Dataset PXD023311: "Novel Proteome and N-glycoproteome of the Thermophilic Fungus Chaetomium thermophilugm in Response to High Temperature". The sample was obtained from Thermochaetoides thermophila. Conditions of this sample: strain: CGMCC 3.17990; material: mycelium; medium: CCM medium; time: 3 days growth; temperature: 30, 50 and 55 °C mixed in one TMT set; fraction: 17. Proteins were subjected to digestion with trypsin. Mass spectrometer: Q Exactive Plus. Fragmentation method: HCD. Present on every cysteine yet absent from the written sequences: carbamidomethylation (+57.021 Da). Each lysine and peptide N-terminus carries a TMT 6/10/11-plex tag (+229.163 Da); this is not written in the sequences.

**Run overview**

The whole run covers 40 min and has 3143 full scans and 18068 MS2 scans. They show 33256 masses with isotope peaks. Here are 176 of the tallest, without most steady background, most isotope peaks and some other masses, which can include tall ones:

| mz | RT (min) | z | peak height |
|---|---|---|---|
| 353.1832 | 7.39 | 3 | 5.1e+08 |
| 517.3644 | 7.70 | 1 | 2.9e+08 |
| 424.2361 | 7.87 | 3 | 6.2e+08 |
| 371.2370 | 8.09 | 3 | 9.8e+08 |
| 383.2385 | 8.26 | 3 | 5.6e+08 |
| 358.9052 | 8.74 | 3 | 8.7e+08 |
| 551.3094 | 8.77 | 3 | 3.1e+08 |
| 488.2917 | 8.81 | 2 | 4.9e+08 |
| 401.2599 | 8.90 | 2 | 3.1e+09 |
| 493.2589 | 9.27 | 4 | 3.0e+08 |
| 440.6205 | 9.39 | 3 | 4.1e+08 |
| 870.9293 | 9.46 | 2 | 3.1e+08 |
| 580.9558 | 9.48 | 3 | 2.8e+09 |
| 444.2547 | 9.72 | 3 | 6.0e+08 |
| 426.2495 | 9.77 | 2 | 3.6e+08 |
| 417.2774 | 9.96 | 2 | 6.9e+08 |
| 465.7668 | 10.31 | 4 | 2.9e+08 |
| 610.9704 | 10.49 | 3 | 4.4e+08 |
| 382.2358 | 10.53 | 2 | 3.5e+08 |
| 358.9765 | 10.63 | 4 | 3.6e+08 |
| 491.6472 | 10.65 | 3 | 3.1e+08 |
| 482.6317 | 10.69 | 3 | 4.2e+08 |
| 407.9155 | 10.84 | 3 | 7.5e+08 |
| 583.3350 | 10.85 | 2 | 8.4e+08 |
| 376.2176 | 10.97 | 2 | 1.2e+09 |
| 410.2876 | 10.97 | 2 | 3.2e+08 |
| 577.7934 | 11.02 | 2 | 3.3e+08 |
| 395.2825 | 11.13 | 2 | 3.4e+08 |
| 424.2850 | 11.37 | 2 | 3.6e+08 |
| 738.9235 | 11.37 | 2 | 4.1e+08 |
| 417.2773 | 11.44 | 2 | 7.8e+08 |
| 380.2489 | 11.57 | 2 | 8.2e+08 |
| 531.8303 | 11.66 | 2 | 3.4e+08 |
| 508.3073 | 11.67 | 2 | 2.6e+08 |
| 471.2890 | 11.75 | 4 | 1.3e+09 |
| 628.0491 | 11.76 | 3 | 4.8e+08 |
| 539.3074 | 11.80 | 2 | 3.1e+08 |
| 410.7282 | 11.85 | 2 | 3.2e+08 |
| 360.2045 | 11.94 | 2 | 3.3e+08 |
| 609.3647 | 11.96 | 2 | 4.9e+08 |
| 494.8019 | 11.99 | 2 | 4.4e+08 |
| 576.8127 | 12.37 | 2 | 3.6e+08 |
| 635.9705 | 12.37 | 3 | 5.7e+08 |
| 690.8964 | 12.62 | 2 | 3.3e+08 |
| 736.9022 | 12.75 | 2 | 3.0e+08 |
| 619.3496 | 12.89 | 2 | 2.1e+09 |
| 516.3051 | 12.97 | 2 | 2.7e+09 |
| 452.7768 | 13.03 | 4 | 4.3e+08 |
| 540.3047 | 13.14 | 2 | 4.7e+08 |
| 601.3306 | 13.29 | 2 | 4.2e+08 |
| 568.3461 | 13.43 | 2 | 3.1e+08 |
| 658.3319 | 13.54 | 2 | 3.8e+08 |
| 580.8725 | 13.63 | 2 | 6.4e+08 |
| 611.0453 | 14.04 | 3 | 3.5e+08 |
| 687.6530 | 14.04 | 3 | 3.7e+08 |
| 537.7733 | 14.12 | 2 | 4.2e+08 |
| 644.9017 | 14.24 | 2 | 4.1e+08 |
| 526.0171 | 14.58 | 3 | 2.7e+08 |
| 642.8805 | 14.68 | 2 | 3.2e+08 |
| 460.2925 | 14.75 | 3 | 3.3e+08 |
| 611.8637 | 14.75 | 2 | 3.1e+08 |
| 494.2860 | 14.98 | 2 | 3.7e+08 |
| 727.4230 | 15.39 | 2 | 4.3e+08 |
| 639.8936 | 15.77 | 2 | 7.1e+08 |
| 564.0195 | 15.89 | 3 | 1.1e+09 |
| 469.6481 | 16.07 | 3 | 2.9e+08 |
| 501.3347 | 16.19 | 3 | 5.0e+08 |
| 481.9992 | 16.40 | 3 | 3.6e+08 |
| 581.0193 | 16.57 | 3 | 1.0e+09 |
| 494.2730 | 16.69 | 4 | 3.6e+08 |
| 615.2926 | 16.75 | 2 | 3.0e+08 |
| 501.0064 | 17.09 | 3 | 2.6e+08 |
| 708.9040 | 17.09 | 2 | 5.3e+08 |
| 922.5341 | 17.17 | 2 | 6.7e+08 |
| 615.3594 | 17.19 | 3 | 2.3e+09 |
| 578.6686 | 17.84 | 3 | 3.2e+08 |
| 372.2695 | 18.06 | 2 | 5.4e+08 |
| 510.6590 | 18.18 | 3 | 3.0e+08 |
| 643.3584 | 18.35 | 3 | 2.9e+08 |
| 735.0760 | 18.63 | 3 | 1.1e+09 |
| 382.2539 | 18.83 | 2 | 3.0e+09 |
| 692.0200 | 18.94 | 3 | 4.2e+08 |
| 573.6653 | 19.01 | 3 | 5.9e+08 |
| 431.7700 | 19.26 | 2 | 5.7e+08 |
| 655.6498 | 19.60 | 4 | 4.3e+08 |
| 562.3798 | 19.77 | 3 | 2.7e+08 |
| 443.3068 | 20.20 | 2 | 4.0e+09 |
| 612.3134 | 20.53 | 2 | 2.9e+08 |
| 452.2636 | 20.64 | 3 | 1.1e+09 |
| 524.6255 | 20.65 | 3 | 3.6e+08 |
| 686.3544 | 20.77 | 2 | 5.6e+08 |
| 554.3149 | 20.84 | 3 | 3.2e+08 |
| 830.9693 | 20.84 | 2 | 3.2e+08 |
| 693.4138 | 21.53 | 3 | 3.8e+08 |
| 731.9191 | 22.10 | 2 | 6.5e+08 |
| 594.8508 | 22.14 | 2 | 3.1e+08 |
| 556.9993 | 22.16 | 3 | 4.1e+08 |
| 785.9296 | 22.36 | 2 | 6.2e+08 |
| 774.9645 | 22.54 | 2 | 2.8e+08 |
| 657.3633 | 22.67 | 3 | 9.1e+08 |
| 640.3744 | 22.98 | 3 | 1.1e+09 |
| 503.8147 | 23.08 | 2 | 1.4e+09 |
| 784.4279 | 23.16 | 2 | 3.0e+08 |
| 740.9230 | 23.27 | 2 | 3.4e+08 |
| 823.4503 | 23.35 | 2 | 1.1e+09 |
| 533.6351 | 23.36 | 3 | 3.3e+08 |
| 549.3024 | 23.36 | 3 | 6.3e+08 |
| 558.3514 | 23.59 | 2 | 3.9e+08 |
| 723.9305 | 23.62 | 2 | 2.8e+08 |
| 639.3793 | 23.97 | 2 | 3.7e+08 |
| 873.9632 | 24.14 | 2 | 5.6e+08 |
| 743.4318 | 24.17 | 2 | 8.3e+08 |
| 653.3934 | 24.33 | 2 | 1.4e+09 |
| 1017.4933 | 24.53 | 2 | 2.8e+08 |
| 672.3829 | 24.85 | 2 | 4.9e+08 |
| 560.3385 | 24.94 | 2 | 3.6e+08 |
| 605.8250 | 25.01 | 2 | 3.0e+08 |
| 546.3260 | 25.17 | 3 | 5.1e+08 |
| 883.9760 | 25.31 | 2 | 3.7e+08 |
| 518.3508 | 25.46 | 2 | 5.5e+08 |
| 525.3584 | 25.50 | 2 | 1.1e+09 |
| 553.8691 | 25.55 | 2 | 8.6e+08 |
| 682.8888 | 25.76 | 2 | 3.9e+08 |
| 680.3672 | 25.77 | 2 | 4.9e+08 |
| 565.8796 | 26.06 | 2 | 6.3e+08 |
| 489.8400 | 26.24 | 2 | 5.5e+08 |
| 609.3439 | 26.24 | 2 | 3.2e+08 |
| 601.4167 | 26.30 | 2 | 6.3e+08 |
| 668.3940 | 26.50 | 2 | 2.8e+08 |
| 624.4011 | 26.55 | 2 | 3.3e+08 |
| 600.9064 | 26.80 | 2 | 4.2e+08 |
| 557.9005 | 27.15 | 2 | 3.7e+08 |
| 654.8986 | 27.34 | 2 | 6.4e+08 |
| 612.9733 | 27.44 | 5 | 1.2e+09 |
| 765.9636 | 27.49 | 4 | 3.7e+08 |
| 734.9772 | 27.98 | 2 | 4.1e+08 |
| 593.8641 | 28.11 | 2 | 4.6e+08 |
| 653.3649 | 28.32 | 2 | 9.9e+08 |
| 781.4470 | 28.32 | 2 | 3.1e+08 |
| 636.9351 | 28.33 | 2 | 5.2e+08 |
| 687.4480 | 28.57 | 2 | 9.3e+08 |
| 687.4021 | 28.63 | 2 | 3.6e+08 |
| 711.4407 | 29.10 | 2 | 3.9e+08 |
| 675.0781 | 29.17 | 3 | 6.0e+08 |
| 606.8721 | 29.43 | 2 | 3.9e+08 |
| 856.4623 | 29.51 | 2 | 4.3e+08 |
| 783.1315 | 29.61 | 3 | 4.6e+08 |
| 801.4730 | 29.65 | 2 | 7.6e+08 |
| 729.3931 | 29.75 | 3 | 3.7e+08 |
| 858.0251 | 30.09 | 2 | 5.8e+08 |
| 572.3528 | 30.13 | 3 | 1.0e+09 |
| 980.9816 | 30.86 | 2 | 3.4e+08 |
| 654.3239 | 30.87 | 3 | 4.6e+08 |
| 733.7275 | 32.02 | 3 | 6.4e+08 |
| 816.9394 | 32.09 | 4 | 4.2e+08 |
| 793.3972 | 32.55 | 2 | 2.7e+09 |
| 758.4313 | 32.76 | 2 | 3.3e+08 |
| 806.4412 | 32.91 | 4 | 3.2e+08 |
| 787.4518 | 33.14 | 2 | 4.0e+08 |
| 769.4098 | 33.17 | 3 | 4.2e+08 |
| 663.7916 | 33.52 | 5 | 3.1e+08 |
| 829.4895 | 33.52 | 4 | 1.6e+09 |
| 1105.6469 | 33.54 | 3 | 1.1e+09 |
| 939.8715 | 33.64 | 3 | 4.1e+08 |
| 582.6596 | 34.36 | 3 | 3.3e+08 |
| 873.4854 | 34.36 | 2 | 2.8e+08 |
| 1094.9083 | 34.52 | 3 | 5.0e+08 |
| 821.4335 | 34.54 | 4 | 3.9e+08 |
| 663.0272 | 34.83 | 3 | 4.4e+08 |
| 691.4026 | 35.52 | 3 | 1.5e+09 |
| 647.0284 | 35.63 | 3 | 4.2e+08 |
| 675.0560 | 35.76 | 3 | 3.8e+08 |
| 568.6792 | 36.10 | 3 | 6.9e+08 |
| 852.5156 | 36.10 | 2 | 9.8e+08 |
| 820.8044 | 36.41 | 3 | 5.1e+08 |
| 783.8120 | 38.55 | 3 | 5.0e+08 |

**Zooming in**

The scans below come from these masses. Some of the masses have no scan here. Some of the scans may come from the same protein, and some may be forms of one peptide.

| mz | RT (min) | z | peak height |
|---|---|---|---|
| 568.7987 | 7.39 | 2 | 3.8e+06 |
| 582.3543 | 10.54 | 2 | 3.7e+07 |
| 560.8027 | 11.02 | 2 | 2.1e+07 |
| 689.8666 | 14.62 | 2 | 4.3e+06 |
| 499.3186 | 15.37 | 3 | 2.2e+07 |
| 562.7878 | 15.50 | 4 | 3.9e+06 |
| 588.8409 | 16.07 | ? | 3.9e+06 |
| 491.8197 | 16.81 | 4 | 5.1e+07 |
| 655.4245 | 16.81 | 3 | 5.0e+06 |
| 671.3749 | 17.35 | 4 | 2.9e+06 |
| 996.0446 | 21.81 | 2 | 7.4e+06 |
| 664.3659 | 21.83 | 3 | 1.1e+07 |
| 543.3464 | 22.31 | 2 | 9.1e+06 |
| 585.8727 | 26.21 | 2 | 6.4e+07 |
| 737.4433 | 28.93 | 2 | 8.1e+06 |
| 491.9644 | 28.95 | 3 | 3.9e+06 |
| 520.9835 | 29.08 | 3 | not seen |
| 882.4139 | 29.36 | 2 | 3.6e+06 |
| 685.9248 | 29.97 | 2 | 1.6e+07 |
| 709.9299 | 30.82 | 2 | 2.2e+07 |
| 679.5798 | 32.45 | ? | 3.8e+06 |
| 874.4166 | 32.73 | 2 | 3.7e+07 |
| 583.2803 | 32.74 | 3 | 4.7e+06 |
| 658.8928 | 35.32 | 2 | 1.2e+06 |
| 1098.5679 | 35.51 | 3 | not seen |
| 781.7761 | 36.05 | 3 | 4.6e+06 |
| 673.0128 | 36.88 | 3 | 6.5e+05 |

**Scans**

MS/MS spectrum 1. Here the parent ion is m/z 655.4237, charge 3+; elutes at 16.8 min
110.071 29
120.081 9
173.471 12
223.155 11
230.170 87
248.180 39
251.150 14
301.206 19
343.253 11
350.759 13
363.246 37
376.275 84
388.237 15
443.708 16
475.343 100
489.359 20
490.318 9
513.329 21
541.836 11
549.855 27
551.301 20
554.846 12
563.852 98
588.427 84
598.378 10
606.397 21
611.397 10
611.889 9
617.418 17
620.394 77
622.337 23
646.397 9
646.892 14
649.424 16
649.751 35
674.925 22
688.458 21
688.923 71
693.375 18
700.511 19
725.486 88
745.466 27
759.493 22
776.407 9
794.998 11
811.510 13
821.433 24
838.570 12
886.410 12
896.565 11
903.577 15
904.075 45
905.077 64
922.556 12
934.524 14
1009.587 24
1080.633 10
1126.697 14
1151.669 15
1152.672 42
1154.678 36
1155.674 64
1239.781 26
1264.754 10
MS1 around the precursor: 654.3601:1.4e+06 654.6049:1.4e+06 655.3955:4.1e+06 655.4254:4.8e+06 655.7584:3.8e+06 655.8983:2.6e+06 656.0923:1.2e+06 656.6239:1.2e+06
Interpretation: IKPNNTIHLVK
Reliability: 0.99
Alternatives: none close
From: Ubiquitin-like protein (CTHT_0058630, G0SCW7, Chaetomium thermophilum)
Peaks accounted for: y(2) 475.343, b(6) 2+ 563.852, y(4) 725.486, tag ion 230.170, y(1) 376.275, y(3) 588.427, b(7) 2+ 620.394, b(8) 2+ 688.923, y(4) 2+ 363.246, p-NH3 3+ 649.751, immonium H 110.071, b(9) 2+ 745.466, b(7) 1239.781, b(5) 2+ 513.329, b(2) 700.511, p-H2O 3+ 649.424, b(6) 1126.697, int(IH) 251.150, b(2) 2+ 350.759, y(10) 2+ 811.510, y(5) 838.570, b(6)-H2O 2+ 554.846, b(10) 2+ 794.998, b(1) 343.253, int(IH-CO) 223.155, y(9) 1264.754

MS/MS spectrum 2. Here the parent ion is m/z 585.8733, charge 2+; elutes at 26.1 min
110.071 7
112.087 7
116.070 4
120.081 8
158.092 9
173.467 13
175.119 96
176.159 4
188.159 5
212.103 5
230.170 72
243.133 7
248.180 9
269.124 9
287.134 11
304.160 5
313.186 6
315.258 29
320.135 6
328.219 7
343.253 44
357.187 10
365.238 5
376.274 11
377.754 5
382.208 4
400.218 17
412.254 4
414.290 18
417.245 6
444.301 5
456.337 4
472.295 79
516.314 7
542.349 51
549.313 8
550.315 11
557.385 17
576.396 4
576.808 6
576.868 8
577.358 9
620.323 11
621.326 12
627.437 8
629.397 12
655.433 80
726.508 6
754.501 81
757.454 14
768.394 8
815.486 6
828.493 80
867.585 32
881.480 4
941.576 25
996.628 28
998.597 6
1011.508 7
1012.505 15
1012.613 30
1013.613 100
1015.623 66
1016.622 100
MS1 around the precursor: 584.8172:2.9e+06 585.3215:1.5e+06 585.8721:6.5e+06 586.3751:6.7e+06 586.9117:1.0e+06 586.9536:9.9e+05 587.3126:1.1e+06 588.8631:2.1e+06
Interpretation: IAQLVLER
Reliability: 0.99
Alternatives: none close
From: Deoxyuridine 5'-triphosphate nucleotidohydrolase (CTHT_0061030, G0SF72, Chaetomium thermophilum)
Peaks accounted for: y(1) 175.119, b(5) 754.501, y(7) 828.493, b(4) 655.433, tag ion 230.170, b(3) 542.349, b(1) 343.253, b(6) 867.585, a(1) 315.258, b(7) 996.628, b(2) 414.290, y(3)-NH3 400.218, y(6) 757.454, y(5) 629.397, y(2)-NH3 287.134, y(1)-NH3 158.092, p-NH3 2+ 577.358, p-H2O 2+ 576.868, a(4) 627.437, y(4) 516.314, int(LE) 243.133, immonium R-NH3 112.087, int(AQL) 313.186, y(3) 417.245, a(5) 726.508, y(2) 304.160, int(AQLV) 412.254

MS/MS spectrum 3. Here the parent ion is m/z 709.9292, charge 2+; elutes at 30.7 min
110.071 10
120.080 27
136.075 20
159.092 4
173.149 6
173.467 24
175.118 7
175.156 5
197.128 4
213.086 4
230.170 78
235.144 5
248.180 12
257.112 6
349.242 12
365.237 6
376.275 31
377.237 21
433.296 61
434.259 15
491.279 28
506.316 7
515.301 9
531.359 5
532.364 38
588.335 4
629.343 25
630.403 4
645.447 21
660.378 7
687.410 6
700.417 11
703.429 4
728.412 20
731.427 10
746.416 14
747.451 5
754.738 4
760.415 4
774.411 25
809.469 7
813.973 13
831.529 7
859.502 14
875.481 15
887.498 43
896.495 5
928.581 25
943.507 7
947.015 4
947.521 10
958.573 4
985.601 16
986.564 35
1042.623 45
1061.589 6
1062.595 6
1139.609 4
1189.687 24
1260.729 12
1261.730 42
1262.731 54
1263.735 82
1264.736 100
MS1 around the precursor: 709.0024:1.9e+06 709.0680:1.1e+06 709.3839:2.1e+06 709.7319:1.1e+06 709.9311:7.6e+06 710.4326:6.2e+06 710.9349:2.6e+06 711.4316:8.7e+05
Interpretation: FGGPWLVGK
Reliability: 0.99
Alternatives: none close
From: GST N-terminal domain-containing protein (CTHT_0061770, G0SFE6, Chaetomium thermophilum)
Peaks accounted for: tag ion 230.170, y(2) 433.296, y(8) 1042.623, b(6) 887.498, y(3) 532.364, b(7) 986.564, y(1) 376.275, b(3) 491.279, immonium F 120.080, y(6) 928.581, b(5) 774.411, y(4) 645.447, b(1) 377.237, y(7) 985.601, b(2) 434.259, a(5) 746.416, a(6) 859.502, a(1) 349.242, y(5) 831.529, b(4) 588.335, immonium W 159.092, a(7) 958.573

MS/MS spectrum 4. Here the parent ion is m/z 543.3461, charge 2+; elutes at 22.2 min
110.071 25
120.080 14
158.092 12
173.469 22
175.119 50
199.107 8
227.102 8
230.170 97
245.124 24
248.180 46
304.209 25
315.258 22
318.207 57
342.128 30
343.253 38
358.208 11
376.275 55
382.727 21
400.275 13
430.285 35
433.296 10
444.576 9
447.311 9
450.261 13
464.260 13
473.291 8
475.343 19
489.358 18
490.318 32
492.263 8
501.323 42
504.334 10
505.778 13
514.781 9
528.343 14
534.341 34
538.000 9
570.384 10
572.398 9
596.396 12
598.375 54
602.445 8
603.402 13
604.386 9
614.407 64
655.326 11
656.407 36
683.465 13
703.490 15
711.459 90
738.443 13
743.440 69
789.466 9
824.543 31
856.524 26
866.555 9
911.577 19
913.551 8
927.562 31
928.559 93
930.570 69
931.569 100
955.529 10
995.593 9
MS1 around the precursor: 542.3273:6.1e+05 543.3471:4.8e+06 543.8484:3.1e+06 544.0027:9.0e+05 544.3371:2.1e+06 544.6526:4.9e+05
Interpretation: LSPALLSR
Reliability: 0.99
Alternatives: none close
From: Replication factor C subunit 3 (CTHT_0000720, G0RYV6, Chaetomium thermophilum)
Peaks accounted for: tag ion 230.170, b(5) 711.459, y(7) 743.440, b(4) 598.375, y(1) 175.119, b(1) 343.253, y(6) 656.407, b(2) 430.285, p-H2O 2+ 534.341, b(6) 824.543, y(2)-NH3 245.124, a(1) 315.258, b(7) 911.577, a(5) 683.465, y(1)-NH3 158.092, y(3)-NH3 358.208, a(4) 570.384
Likely interfering peptide: VATLPEDALKN, 3+, precursor 543.66. Ions: b(2) 400.275, y(2) 490.318, b(3) 501.323, y(3) 603.402, b(4) 614.407, y(5) 789.466, b(7) 955.529

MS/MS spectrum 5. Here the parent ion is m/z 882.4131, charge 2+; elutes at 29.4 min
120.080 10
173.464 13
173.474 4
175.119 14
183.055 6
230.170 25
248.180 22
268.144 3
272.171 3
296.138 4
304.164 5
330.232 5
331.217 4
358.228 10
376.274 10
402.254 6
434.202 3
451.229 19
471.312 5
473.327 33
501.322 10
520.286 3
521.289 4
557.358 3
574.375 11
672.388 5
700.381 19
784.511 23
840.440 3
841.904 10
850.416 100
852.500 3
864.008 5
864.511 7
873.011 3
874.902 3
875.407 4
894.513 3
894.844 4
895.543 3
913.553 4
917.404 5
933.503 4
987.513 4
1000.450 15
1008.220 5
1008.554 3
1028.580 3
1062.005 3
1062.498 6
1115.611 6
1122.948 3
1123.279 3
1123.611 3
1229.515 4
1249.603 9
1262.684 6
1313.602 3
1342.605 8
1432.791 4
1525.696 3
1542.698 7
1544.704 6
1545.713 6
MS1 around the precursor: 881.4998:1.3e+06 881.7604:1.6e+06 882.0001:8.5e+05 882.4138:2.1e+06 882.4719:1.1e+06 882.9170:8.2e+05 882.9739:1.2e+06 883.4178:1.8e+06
Interpretation: QLNDM(ox)GFFDFER
Reliability: 0.99
Alternatives: none close
From: Ubiquitin-like protein (CTHT_0058630, G0SCW7, Chaetomium thermophilum)
Peaks accounted for: p-CH4SO 2+ 850.416, tag ion 230.170, y(3) 451.229, b(4) 700.381, y(8)-CH4SO 1000.450, y(1) 175.119, b(1) 358.228, immonium F 120.080, b(9)-CH4SO 1249.603, y(11)-CH4SO 1342.605, a(4) 672.388, a(1) 330.232, y(2) 304.164, b(2) 471.312, y(7) 917.404, y(10)-CH4SO 1229.515, b(7)-CH4SO 987.513, a(3) 557.358, b(9) 1313.602, b(6)-CH4SO 840.440, y(3)-NH3 434.202

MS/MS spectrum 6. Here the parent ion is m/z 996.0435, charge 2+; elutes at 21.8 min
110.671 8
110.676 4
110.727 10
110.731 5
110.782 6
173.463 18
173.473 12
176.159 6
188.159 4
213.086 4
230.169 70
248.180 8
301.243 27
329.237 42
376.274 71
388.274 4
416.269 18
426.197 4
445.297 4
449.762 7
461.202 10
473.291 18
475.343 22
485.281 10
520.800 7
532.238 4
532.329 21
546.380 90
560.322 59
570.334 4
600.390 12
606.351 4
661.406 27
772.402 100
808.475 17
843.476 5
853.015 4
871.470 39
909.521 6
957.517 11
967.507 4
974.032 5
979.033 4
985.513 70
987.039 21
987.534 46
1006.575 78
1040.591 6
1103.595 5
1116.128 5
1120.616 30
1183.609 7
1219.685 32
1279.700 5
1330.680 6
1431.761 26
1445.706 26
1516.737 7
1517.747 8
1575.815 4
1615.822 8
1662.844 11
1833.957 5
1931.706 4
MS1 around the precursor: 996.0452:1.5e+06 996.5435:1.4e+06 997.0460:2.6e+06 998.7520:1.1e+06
Interpretation: VSGSPDVNPTFDAVK
Reliability: 0.99
Alternatives: none close
From: Heterokaryon incompatibility protein HET-C-like protein (CTHT_0006940, G0RYJ7, Chaetomium thermophilum)
Peaks accounted for: b(6) 772.402, y(3) 546.380, y(7) 1006.575, y(1) 376.274, tag ion 230.169, b(8) 985.513, b(4) 560.322, p-NH3 2+ 987.534, b(1) 329.237, b(7) 871.470, y(9) 1219.685, y(8) 1120.616, y(4) 661.406, a(1) 301.243, b(12) 1445.706, y(11) 1431.761, y(2) 475.343, p-H2O 2+ 987.039, a(4) 532.329, b(2) 416.269, b(3) 473.291, y(5) 808.475, a(8) 957.517, y(14) 1662.844, int(PTFD) 461.202, b(13) isotope 1517.747, b(14) 1615.822, b(13) 1516.737, b(10) 1183.609, y(6) 909.521, b(11) 1330.680, y(8)-NH3 1103.595, a(7) 843.476, y(13) 1575.815, b(8)-H2O 967.507, a(2) 388.274, int(PTFDA) 532.238, a(3) 445.297, int(PD) 213.086, int(PDVN) 426.197

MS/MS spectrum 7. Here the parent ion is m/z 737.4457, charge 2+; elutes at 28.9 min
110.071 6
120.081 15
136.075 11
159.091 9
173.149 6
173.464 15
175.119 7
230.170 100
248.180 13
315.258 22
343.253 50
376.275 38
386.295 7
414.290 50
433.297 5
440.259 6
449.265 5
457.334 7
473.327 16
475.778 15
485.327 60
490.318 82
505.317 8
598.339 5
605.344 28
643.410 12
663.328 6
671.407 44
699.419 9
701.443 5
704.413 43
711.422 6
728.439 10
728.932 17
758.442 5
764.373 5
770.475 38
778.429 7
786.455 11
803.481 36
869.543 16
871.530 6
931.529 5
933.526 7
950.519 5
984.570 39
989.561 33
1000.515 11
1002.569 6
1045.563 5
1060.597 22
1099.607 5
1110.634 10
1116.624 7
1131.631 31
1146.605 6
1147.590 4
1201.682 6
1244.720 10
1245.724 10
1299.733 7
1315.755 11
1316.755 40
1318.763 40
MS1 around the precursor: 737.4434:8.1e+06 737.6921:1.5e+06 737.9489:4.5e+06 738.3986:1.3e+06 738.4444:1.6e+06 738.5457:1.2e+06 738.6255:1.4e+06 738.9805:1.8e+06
Interpretation: LAAWVVDNK
Reliability: 0.99
Alternatives: none close
From: AMP deaminase (CTHT_0003200, G0RZJ7, Chaetomium thermophilum)
Peaks accounted for: tag ion 230.170, y(2) 490.318, b(3) 485.327, b(2) 414.290, b(1) 343.253, b(4) 671.407, y(4) 704.413, b(7) 984.570, y(1) 376.275, b(5) 770.475, y(5) 803.481, y(6) 989.561, y(8) 1131.631, y(3) 605.344, y(7) 1060.597, a(1) 315.258, p-NH3 2+ 728.932, b(6) 869.543, a(4) 643.410, y(5)-NH3 786.455, p-H2O 2+ 728.439, immonium W 159.091, a(3) 457.334, a(2) 386.295

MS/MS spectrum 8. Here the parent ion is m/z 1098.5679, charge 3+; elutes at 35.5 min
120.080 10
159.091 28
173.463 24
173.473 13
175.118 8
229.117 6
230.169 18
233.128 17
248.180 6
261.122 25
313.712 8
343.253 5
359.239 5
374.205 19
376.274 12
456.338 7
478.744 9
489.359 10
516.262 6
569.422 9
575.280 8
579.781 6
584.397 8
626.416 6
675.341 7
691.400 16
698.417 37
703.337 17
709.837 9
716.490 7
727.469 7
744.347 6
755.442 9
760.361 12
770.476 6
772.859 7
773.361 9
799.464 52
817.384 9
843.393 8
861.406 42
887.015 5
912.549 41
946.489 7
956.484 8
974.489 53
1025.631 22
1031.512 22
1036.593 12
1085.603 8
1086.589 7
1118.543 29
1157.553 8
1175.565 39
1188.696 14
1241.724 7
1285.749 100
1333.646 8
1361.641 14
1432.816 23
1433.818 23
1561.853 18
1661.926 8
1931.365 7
Interpretation: ACNQGTLGSGWGSGAVEFPYLITPIEALR
Reliability: 0.99
Alternatives: none close
From: beta-glucosidase (CTHT_0010430, G0S0L4, Chaetomium thermophilum)
Peaks accounted for: y(11) 1285.749, b(7) 974.489, y(7) 799.464, b(6) 861.406, y(8) 912.549, b(10) 1175.565, y(6) 698.417, b(9) 1118.543, immonium W 159.091, int(PY) 261.122, y(12) isotope 1433.818, y(12) 1432.816, y(9) 1025.631, b(8) 1031.512, int(PYL) 374.205, tag ion 230.169, y(13) 1561.853, b(4) 703.337, int(PY-CO) 233.128, b(11) 1361.641, y(10) 1188.696, b(5) 760.361, immonium F 120.080, b(3) 575.280, b(7)-H2O 956.484, a(11) 1333.646, b(6)-H2O 843.393, y(1) 175.118, b(10)-H2O 1157.553, a(4) 675.341, a(7) 946.489, int(VE) 229.117, y(3) 359.239

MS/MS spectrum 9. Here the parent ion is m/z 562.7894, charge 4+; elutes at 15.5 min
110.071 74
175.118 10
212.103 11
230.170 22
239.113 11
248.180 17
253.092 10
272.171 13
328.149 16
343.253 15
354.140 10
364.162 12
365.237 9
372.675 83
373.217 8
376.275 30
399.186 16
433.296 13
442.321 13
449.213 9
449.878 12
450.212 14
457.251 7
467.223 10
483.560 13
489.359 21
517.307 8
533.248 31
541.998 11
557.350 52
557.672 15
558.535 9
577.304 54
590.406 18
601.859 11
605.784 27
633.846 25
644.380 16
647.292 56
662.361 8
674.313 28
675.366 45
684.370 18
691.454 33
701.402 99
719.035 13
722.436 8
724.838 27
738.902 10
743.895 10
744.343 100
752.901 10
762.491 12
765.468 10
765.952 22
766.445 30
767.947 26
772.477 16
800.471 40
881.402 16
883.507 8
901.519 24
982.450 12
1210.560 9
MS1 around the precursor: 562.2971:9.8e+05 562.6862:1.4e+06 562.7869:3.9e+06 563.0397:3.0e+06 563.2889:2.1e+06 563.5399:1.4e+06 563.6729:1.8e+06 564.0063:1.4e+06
Interpretation: IVDSGVTHDLTHPNCTPR
Reliability: 0.99
Alternatives: none close
From: phosphoserine phosphatase (CTHT_0012220, G0S137, Chaetomium thermophilum)
Peaks accounted for: y(6) 744.343, b(5) 701.402, y(6) 2+ 372.675, immonium H 110.071, y(5) 647.292, b(9) 2+ 577.304, b(3) 557.350, b(11)-H2O 2+ 675.366, b(6) 800.471, y(4) 533.248, y(11) 2+ 674.313, y(12) 2+ 724.838, y(10) 2+ 605.784, b(10) 2+ 633.846, b(7) 901.519, tag ion 230.170, b(11) 2+ 684.370, a(6) 772.477, y(7) 881.402, b(4) 644.380, b(1) 343.253, y(11) 3+ isotope 450.212, y(12) 3+ 483.560, b(2) 442.321, y(2) 272.171, y(8) 982.450, y(6)-NH3 2+ 364.162, y(11) 3+ 449.878, int(TH) 239.113, int(PN) 212.103, y(1) 175.118, b(12)-H2O 2+ 743.895, int(THDL) 467.223, int(HD) 253.092, b(12) 2+ 752.901, int(THD) 354.140, y(10) 1210.560, p-NH3 4+ 558.535, y(3) 373.217, b(7)-H2O 883.507

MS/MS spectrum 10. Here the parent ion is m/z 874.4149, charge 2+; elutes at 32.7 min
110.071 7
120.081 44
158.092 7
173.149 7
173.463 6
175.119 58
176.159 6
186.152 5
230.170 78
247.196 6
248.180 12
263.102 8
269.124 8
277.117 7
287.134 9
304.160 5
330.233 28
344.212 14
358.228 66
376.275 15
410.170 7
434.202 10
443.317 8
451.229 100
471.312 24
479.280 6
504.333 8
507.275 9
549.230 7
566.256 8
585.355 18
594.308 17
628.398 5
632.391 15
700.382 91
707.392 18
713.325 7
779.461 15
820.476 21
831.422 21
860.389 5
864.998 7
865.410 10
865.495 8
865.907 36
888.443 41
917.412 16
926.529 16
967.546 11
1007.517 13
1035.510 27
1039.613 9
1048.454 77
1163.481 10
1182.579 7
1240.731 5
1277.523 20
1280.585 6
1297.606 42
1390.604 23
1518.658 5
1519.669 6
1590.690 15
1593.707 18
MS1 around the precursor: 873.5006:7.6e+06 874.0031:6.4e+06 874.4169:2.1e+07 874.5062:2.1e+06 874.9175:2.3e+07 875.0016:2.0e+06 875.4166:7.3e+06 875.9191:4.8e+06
Against scan 5, this peptide measures about 16.00 Da lighter. The peaks in common include that scan's b(1), b(2), b(4), y(1), y(2), y(3) and y(7). Shifted by that mass: scan 5's b(9) to 1297.606.
Interpretation: QLNDMGFFDFER
Reliability: 0.99
Alternatives: none close
From: Ubiquitin-like protein (CTHT_0058630, G0SCW7, Chaetomium thermophilum)
Peaks accounted for: y(3) 451.229, b(4) 700.382, tag ion 230.170, y(8) 1048.454, b(1) 358.228, y(1) 175.119, immonium F 120.081, b(9) 1297.606, b(6) 888.443, p-NH3 2+ 865.907, a(1) 330.233, b(7) 1035.510, b(2) 471.312, y(11) 1390.604, b(5) 831.422, y(10) 1277.523, b(3) 585.355, y(7) 917.412, a(7) 1007.517, y(3)-NH3 434.202, p-H2O 2+ 865.410, y(9) 1163.481, y(2)-NH3 287.134, y(4) 566.256, a(2) 443.317, int(FD) 263.102, b(8) 1182.579, int(FE) 277.117, y(1)-NH3 158.092, y(4)-NH3 549.230, y(5) 713.325, int(FFD) 410.170, b(9)-NH3 1280.585, y(2) 304.160, y(6) 860.389

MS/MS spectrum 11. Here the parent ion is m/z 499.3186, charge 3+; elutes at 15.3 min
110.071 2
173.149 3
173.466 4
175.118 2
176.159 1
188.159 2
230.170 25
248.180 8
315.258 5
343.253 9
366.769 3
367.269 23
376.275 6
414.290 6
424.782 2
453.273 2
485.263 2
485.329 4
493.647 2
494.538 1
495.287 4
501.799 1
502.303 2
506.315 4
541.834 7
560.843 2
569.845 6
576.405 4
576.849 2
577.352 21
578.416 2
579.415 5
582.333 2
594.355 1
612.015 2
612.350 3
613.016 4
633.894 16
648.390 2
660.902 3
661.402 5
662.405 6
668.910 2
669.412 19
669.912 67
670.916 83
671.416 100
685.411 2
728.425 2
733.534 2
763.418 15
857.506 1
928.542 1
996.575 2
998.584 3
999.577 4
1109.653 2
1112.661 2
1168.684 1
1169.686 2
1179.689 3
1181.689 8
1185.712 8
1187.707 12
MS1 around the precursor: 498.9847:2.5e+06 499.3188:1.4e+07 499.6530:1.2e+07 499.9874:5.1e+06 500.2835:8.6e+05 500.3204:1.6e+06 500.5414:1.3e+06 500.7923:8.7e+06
Interpretation: LAAYN(deam)KK
Reliability: 0.99
Alternatives: none close
From: Histone H2B (CTHT_0048210, G0SAY2, Chaetomium thermophilum)
Peaks accounted for: tag ion 230.170, y(2) 2+ 367.269, y(6) 2+ 577.352, b(5) 763.418, b(1) 343.253, y(5) 2+ 541.834, y(1) 376.275, b(2) 414.290, a(1) 315.258, b(3) 485.329, y(4) 2+ 506.315, b(6) 2+ 560.843, b(4) 648.390, p-NH3 3+ 493.647, y(3) 2+ 424.782, y(2) 733.534

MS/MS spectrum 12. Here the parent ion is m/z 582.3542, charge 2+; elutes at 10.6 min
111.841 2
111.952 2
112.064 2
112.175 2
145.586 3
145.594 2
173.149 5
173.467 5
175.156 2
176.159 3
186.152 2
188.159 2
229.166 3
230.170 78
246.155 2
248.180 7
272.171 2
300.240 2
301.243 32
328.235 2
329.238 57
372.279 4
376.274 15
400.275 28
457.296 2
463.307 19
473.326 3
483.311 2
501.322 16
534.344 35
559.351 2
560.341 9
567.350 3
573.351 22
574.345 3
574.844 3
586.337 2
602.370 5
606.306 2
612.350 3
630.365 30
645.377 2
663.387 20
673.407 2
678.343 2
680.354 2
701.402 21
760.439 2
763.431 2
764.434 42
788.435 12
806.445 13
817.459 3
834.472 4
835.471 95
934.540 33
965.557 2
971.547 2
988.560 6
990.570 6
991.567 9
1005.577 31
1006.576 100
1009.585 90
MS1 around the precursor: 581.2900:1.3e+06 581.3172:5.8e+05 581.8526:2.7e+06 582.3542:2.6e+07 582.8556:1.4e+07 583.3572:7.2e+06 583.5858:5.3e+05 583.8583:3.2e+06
Interpretation: VATEASK
Reliability: 0.99
Alternatives: none close
From: Histone H2B (CTHT_0048210, G0SAY2, Chaetomium thermophilum)
Peaks accounted for: y(6) 835.471, tag ion 230.170, b(1) 329.238, y(5) 764.434, y(3) 534.344, a(1) 301.243, b(4) 630.365, b(2) 400.275, p-H2O 2+ 573.351, b(5) 701.402, y(4) 663.387, y(2) 463.307, b(3) 501.322, y(1) 376.274, b(6) 788.435, a(4) 602.370, a(2) 372.279, y(6)-H2O 817.459, b(4)-H2O 612.350, a(3) 473.326, y(4)-H2O 645.377, a(5) 673.407, a(6) 760.439, b(3)-H2O 483.311

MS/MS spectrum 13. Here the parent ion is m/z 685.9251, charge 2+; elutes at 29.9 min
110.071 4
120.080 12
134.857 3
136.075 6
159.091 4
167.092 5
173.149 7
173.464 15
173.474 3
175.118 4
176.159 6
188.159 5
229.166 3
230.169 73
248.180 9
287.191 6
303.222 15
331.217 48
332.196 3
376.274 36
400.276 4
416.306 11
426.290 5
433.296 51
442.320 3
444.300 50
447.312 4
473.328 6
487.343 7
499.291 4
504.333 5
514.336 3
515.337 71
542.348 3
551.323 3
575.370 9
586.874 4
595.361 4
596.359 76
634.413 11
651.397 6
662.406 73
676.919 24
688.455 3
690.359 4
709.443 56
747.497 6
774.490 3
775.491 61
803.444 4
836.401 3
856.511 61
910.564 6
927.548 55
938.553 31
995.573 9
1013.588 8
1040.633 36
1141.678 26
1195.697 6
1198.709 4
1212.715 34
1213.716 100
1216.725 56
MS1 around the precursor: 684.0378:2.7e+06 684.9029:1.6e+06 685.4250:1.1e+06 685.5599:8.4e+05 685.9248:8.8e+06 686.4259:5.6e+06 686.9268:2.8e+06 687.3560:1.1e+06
Interpretation: TLAFLYGK
Reliability: 0.99
Alternatives: none close
From: Heterokaryon incompatibility protein HET-C-like protein (CTHT_0006940, G0RYJ7, Chaetomium thermophilum)
Peaks accounted for: y(3) 596.359, b(4) 662.406, tag ion 230.169, b(3) 515.337, b(5) 775.491, y(5) 856.511, y(4) 709.443, y(6) 927.548, y(2) 433.296, b(2) 444.300, b(1) 331.217, y(1) 376.274, y(7) 1040.633, b(6) 938.553, p-H2O 2+ 676.919, a(1) 303.222, immonium F 120.080, a(2) 416.306, a(4) 634.413, b(7) 995.573, a(3) 487.343, a(5) 747.497, immonium Y 136.075, a(6) 910.564, b(2)-H2O 426.290, int(LAF) 332.196

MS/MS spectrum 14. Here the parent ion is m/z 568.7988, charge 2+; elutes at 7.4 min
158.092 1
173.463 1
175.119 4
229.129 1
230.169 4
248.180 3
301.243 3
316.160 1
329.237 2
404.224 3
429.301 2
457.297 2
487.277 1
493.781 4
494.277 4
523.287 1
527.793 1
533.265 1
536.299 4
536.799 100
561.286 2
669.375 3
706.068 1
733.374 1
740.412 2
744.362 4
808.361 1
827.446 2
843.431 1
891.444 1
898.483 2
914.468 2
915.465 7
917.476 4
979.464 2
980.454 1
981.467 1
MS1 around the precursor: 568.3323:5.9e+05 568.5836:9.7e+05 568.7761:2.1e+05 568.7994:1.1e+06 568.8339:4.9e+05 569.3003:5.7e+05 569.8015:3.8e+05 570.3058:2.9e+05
Interpretation: VQM(ox)EASAR
Reliability: 0.90
Alternatives: none close
From: phosphoserine phosphatase (CTHT_0012220, G0S137, Chaetomium thermophilum)
Peaks accounted for: p-CH4SO 2+ 536.799, y(1) 175.119, y(7)-CH4SO 744.362, tag ion 230.169, a(1) 301.243, y(4) 404.224, b(4)-CH4SO 669.375, b(1) 329.237, b(6)-CH4SO 827.446, b(5)-CH4SO 740.412, a(2) 429.301, b(7)-CH4SO 898.483, b(2) 457.297, b(4) 733.374, y(3)-NH3 316.160, y(1)-NH3 158.092, b(6) 891.444, y(7) 808.361, y(2)-NH3 229.129, y(5) 533.265

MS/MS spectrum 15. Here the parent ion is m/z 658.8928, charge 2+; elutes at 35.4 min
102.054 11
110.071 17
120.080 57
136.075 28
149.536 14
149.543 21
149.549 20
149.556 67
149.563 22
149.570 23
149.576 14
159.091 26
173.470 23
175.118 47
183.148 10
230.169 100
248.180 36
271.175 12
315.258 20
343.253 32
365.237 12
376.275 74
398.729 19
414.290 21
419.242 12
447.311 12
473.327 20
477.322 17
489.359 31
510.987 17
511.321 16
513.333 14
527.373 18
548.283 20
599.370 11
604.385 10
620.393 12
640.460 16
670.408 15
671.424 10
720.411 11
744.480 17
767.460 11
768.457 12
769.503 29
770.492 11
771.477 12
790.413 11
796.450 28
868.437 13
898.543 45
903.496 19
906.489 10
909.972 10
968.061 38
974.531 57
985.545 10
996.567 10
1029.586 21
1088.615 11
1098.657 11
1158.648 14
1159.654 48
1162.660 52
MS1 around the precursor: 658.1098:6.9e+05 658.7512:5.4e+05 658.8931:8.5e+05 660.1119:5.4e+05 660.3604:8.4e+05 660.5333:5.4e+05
Interpretation: IALLEEMLR
Reliability: 0.99
Alternatives: none close
From: Zn(2)-C6 fungal-type domain-containing protein (CTHT_0017920, G0S2P0, Chaetomium thermophilum)
Peaks accounted for: tag ion 230.169, y(8) 974.531, y(1) 175.118, b(6) 898.543, b(1) 343.253, b(5) 769.503, b(2) 414.290, b(7) 1029.586, y(4) 548.283, a(1) 315.258, y(7) 903.496, b(3) 527.373, b(4) 640.460, y(2)-NH3 271.175, y(3) 419.242, y(6) 790.413, immonium E 102.054

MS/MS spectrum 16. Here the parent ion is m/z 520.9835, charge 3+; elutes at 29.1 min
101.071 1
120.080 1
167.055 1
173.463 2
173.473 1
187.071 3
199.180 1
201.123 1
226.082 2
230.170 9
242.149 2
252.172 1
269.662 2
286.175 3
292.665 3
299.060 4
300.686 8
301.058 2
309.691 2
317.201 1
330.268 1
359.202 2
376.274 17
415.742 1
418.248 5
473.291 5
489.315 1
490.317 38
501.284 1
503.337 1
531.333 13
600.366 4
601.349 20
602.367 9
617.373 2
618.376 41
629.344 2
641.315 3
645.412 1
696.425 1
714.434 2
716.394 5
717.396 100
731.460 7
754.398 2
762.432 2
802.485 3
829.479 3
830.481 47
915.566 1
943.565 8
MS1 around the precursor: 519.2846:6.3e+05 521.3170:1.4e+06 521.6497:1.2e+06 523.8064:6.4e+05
Interpretation: STIADLLQNK
Reliability: 0.99
Alternatives: none close
From: DNA polymerase (CTHT_0028750, G0S7T5, Chaetomium thermophilum)
Peaks accounted for: b(5) 717.396, b(6) 830.481, y(3) 618.376, y(2) 490.317, y(3)-NH3 601.349, y(1) 376.274, b(3) 531.333, b(4) 602.367, tag ion 230.170, b(7) 943.565, y(4) 731.460, b(2) 418.248, y(2)-NH3 473.291, y(3)-H2O 600.366, a(6) 802.485, int(AD) 187.071, int(TIA) 286.175, int(LQ) 242.149, y(4)-NH3 714.434, y(3) 2+ 309.691, a(3) 503.337, immonium Q 101.071, b(1) 317.201, a(7) 915.566

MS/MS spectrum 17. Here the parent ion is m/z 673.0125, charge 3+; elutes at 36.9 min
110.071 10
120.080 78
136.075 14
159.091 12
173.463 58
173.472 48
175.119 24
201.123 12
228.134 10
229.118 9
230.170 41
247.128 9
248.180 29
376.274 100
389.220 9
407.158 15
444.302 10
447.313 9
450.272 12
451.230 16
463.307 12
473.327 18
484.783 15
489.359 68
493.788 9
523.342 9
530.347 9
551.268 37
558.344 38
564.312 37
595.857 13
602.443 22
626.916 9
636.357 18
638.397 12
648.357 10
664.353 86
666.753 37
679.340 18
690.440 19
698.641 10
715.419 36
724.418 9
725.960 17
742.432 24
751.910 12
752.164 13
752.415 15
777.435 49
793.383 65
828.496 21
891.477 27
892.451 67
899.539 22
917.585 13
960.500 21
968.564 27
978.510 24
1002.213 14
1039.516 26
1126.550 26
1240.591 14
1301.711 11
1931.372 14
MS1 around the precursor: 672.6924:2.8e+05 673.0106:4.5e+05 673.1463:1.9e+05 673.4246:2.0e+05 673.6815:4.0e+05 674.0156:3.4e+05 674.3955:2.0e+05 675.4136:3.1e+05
Interpretation: AM(diox)SILNSFVNDIFER
Reliability: 0.85
Alternatives: none close
From: Histone H2B (CTHT_0048210, G0SAY2, Chaetomium thermophilum)
Peaks accounted for: b(4) 664.353, immonium F 120.080, y(7) 892.451, y(6) 793.383, b(5) 777.435, tag ion 230.170, b(3) 551.268, y(4) 564.312, b(6) 891.477, y(9) 1126.550, y(8) 1039.516, b(7) 978.510, y(1) 175.119, b(7)-H2O 960.500, y(5) 679.340, a(4) 636.357, y(3) 451.230, y(10) 1240.591

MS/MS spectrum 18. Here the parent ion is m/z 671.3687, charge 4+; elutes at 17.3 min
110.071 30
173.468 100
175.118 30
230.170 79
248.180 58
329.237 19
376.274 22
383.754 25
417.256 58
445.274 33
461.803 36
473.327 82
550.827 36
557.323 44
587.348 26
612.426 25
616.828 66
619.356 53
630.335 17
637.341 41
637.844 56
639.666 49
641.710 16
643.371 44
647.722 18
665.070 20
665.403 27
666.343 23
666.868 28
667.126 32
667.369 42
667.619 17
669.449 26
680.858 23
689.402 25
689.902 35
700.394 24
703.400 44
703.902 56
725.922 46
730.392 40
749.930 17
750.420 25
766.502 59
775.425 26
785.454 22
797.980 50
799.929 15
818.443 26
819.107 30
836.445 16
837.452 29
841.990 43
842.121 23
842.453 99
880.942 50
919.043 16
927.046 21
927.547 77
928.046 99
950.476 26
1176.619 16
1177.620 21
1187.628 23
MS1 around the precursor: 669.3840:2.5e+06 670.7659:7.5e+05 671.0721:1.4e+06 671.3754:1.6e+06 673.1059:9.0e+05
Interpretation: ESNAEKDQVWDRPPVPK
Reliability: 0.90
Alternatives: none close
From: DNA polymerase (CTHT_0028750, G0S7T5, Chaetomium thermophilum)
Peaks accounted for: y(2) 473.327, tag ion 230.170, b(7) 2+ 616.828, y(5) 766.502, b(11) 2+ 880.942, b(12) 3+ 639.666, y(10) 2+ 725.922, b(9) 2+ 730.392, y(6) 2+ 461.803, p-H2O 4+ 666.868, b(12)-NH3 2+ 950.476, y(16) 3+ 775.425, y(4) 669.449, y(5) 2+ 383.754, b(8) 2+ 680.858, y(1) 376.274, y(12) 3+ 641.710

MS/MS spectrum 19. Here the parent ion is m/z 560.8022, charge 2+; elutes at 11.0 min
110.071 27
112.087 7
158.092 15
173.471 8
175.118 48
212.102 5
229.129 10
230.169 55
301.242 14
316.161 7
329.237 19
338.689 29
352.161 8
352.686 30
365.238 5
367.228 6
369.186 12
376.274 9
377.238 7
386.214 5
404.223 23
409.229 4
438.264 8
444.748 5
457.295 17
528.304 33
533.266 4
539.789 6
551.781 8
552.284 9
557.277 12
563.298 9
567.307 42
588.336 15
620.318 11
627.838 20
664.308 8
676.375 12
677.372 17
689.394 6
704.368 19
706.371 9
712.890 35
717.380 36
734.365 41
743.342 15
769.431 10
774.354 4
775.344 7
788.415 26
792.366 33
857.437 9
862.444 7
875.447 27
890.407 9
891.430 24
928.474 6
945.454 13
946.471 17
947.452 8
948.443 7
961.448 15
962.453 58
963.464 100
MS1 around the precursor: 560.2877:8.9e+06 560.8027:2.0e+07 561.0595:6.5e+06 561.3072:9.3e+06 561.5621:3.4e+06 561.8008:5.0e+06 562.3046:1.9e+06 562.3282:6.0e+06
Against scan 14, the neutral mass is about 15.99 Da lighter. The peaks in common include scan 14's b(1), b(2), y(1), y(4) and y(5). Shifted by that mass: scan 14's b(4) to 717.380, b(6) to 875.447, y(7) to 792.366.
Interpretation: VQMEASAR
Reliability: 0.99
Alternatives: none close
From: phosphoserine phosphatase (CTHT_0012220, G0S137, Chaetomium thermophilum)
Peaks accounted for: tag ion 230.169, y(1) 175.118, b(4) 717.380, y(7) 792.366, b(6) 875.447, b(5) 788.415, y(4) 404.223, b(1) 329.237, b(2) 457.295, b(3) 588.336, y(1)-NH3 158.092, a(1) 301.242, y(2)-NH3 229.129, b(6)-H2O 857.437, p-NH3 2+ 552.284, y(6) 664.308, y(7)-NH3 775.344, y(3)-NH3 316.161, immonium R-NH3 112.087, b(7)-H2O 928.474, y(4)-H2O 386.214, y(7)-H2O 774.354, y(5) 533.266

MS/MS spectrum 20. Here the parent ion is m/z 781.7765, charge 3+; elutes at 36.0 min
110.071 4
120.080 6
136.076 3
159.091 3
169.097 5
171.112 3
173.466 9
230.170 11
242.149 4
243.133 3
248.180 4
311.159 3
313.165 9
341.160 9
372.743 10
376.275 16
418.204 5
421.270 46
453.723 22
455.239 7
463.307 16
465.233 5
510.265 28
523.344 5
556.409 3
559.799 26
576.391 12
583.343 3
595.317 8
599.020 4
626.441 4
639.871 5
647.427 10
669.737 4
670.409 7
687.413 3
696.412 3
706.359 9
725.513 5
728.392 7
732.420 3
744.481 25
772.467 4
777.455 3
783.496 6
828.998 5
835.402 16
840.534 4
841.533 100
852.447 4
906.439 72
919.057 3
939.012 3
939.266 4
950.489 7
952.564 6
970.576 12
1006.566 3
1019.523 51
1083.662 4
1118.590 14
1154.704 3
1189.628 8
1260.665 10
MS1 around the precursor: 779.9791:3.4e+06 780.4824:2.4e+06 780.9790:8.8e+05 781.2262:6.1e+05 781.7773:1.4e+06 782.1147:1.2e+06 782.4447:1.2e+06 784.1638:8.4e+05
Interpretation: DVFDEAIVAALEPPALSK
Reliability: 0.99
Alternatives: none close
From: Cell division control protein 42-like protein (CTHT_0069960, G0SHG7, Chaetomium thermophilum)
Peaks accounted for: y(6) 841.533, b(6) 906.439, b(7) 1019.523, y(6) 2+ 421.270, y(5) 744.481, b(5) 835.402, y(2) 463.307, y(1) 376.275, b(8) 1118.590, y(3) 576.391, y(7) 970.576, tag ion 230.170, y(4) 647.427, y(5) 2+ 372.743, b(10) 1260.665, b(4) 706.359, b(9) 1189.628, immonium F 120.080, y(7)-H2O 952.564, int(PA) 169.097, y(8) 1083.662, int(VAA) 242.149, int(VA) 171.112, y(9) 1154.704, int(LE) 243.133

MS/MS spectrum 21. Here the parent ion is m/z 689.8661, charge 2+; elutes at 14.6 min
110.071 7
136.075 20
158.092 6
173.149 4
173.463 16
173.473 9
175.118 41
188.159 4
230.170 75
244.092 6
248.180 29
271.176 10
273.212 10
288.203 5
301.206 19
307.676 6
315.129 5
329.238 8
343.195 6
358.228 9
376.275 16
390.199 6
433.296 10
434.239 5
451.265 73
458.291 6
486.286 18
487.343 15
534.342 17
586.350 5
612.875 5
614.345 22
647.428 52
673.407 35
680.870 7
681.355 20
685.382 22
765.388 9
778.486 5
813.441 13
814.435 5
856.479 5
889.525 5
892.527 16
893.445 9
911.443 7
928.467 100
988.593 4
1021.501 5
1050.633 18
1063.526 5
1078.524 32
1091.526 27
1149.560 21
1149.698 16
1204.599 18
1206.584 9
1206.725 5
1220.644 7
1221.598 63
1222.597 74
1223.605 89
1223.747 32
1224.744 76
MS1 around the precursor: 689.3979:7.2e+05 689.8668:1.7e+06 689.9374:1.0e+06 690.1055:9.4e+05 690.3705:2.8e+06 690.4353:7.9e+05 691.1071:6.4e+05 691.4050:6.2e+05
Interpretation: AGQQAQDYLR
Reliability: 0.99
Alternatives: none close
From: ATP-dependent RNA helicase SUV3, mitochondrial (CTHT_0032870, G0S5G4, Chaetomium thermophilum)
Peaks accounted for: b(7) 928.467, tag ion 230.170, y(3) 451.265, y(1) 175.118, y(9) 1078.524, b(8) 1091.526, b(5) 685.382, b(4) 614.345, p-NH3 2+ 681.355, immonium Y 136.075, b(1) 301.206, b(3) 486.286, b(6) 813.441, y(2)-NH3 271.176, a(1) 273.212, y(7) 893.445, y(6) 765.388, b(2) 358.228, b(7)-NH3 911.443, y(1)-NH3 158.092, a(3) 458.291, y(8) 1021.501, y(3)-NH3 434.239, a(4) 586.350, y(2) 288.203, int(AQD) 315.129

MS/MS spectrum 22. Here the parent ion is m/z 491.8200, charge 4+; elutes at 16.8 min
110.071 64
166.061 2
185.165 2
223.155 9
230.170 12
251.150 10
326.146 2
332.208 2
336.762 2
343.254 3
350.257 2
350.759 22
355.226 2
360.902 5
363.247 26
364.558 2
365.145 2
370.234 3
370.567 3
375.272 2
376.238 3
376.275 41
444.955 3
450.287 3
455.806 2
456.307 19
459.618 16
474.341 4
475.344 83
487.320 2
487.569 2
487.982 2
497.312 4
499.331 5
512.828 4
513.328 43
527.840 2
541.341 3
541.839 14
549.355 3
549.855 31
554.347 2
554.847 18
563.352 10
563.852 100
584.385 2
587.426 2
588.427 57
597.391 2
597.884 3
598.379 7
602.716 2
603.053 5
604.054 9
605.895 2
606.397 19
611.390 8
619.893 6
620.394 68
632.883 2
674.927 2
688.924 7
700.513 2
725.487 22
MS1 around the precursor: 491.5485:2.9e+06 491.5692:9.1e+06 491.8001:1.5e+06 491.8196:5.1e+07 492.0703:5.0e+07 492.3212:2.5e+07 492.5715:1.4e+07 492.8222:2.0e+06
Same neutral mass as scan 1, at another charge and at about the same time. Recurring here: that scan's b(6) 2+, b(7) 2+, b(8) 2+, y(1), y(2), y(3), y(4) and y(4) 2+.
Interpretation: IKPNNTIHLVK
Reliability: 0.99
Alternatives: none close
From: Ubiquitin-like protein (CTHT_0058630, G0SCW7, Chaetomium thermophilum)
Peaks accounted for: b(6) 2+ 563.852, y(2) 475.344, b(7) 2+ 620.394, immonium H 110.071, y(3) 588.427, b(5) 2+ 513.328, y(1) 376.275, y(4) 2+ 363.247, b(2) 2+ 350.759, y(4) 725.487, b(4) 2+ 456.307, b(6)-H2O 2+ 554.847, b(8) 3+ 459.618, tag ion 230.170, int(IH) 251.150, int(IH-CO) 223.155, b(7)-H2O 2+ 611.390, b(8) 2+ 688.924, b(9) 3+ 497.312, y(10) 3+ 541.341, b(1) 343.254, b(2) 700.513, p-NH3 4+ 487.569, p-H2O 4+ 487.320, y(9) 2+ 632.883, int(PNN) 326.146

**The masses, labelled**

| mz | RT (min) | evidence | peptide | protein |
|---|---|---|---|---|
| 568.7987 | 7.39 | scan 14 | VQM(ox)EASAR | phosphoserine phosphatase (G0S137) |
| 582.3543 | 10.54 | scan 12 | VATEASK | Histone H2B (G0SAY2) |
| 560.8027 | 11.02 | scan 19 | VQMEASAR | phosphoserine phosphatase (G0S137) |
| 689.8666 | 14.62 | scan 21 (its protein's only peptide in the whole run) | AGQQAQDYLR | ATP-dependent RNA helicase SUV3, mitochondrial (G0S5G4) (rests on one peptide) |
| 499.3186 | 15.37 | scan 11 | LAAYN(deam)KK | Histone H2B (G0SAY2) |
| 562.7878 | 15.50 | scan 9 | IVDSGVTHDLTHPNCTPR | phosphoserine phosphatase (G0S137) |
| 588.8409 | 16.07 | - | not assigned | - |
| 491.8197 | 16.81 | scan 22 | IKPNNTIHLVK | Ubiquitin-like protein (G0SCW7) |
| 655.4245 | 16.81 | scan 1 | IKPNNTIHLVK | Ubiquitin-like protein (G0SCW7) |
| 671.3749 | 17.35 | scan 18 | ESNAEKDQVWDRPPVPK | DNA polymerase (G0S7T5) |
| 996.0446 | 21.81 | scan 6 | VSGSPDVNPTFDAVK | Heterokaryon incompatibility protein HET-C-like protein (G0RYJ7) |
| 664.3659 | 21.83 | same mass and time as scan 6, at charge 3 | VSGSPDVNPTFDAVK | Heterokaryon incompatibility protein HET-C-like protein (G0RYJ7) |
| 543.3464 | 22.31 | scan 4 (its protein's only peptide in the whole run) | LSPALLSR | Replication factor C subunit 3 (G0RYV6) (rests on one peptide) |
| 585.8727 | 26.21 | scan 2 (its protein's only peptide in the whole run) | IAQLVLER | Deoxyuridine 5'-triphosphate nucleotidohydrolase (G0SF72) (rests on one peptide) |
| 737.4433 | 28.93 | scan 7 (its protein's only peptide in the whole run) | LAAWVVDNK | AMP deaminase (G0RZJ7) (rests on one peptide) |
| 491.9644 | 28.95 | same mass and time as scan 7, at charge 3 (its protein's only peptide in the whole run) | LAAWVVDNK | AMP deaminase (G0RZJ7) (rests on one peptide) |
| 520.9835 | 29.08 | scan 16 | STIADLLQNK | DNA polymerase (G0S7T5) |
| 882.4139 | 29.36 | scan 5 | QLNDM(ox)GFFDFER | Ubiquitin-like protein (G0SCW7) |
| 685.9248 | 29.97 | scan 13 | TLAFLYGK | Heterokaryon incompatibility protein HET-C-like protein (G0RYJ7) |
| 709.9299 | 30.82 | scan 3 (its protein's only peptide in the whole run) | FGGPWLVGK | GST N-terminal domain-containing protein (G0SFE6) (rests on one peptide) |
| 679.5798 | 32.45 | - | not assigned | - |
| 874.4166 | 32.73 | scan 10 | QLNDMGFFDFER | Ubiquitin-like protein (G0SCW7) |
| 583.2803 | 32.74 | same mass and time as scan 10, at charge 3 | QLNDMGFFDFER | Ubiquitin-like protein (G0SCW7) |
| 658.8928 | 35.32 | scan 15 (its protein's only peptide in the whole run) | IALLEEMLR | Zn(2)-C6 fungal-type domain-containing protein (G0S2P0) (rests on one peptide) |
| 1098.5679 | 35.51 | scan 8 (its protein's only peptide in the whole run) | ACNQGTLGSGWGSGAVEFPYLITPIEALR | beta-glucosidase (G0S0L4) (rests on one peptide) |
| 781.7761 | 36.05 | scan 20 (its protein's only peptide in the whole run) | DVFDEAIVAALEPPALSK | Cell division control protein 42-like protein (G0SHG7) (rests on one peptide) |
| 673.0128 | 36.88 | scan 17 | AM(diox)SILNSFVNDIFER | Histone H2B (G0SAY2) |

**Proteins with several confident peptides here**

- Scans 1, 5, 10 and 22: 2 peptides of Ubiquitin-like protein (CTHT_0058630, G0SCW7, Chaetomium thermophilum). These scans cover residues 78-88 and 421-432 of its 455 residues.
- Scans 6 and 13: 2 peptides of Heterokaryon incompatibility protein HET-C-like protein (CTHT_0006940, G0RYJ7, Chaetomium thermophilum). These scans cover residues 56-63 and 369-383 of its 764 residues.
- Scans 9, 14 and 19: 2 peptides of phosphoserine phosphatase (CTHT_0012220, G0S137, Chaetomium thermophilum). These scans cover residues 76-93 and 456-463 of its 488 residues.
- Scans 11, 12 and 17: 3 peptides of Histone H2B (CTHT_0048210, G0SAY2, Chaetomium thermophilum). These scans cover residues 72-100 of its 140 residues.
- Scans 16 and 18: 2 peptides of DNA polymerase (CTHT_0028750, G0S7T5, Chaetomium thermophilum). These scans cover residues 84-100 and 866-875 of its 1108 residues.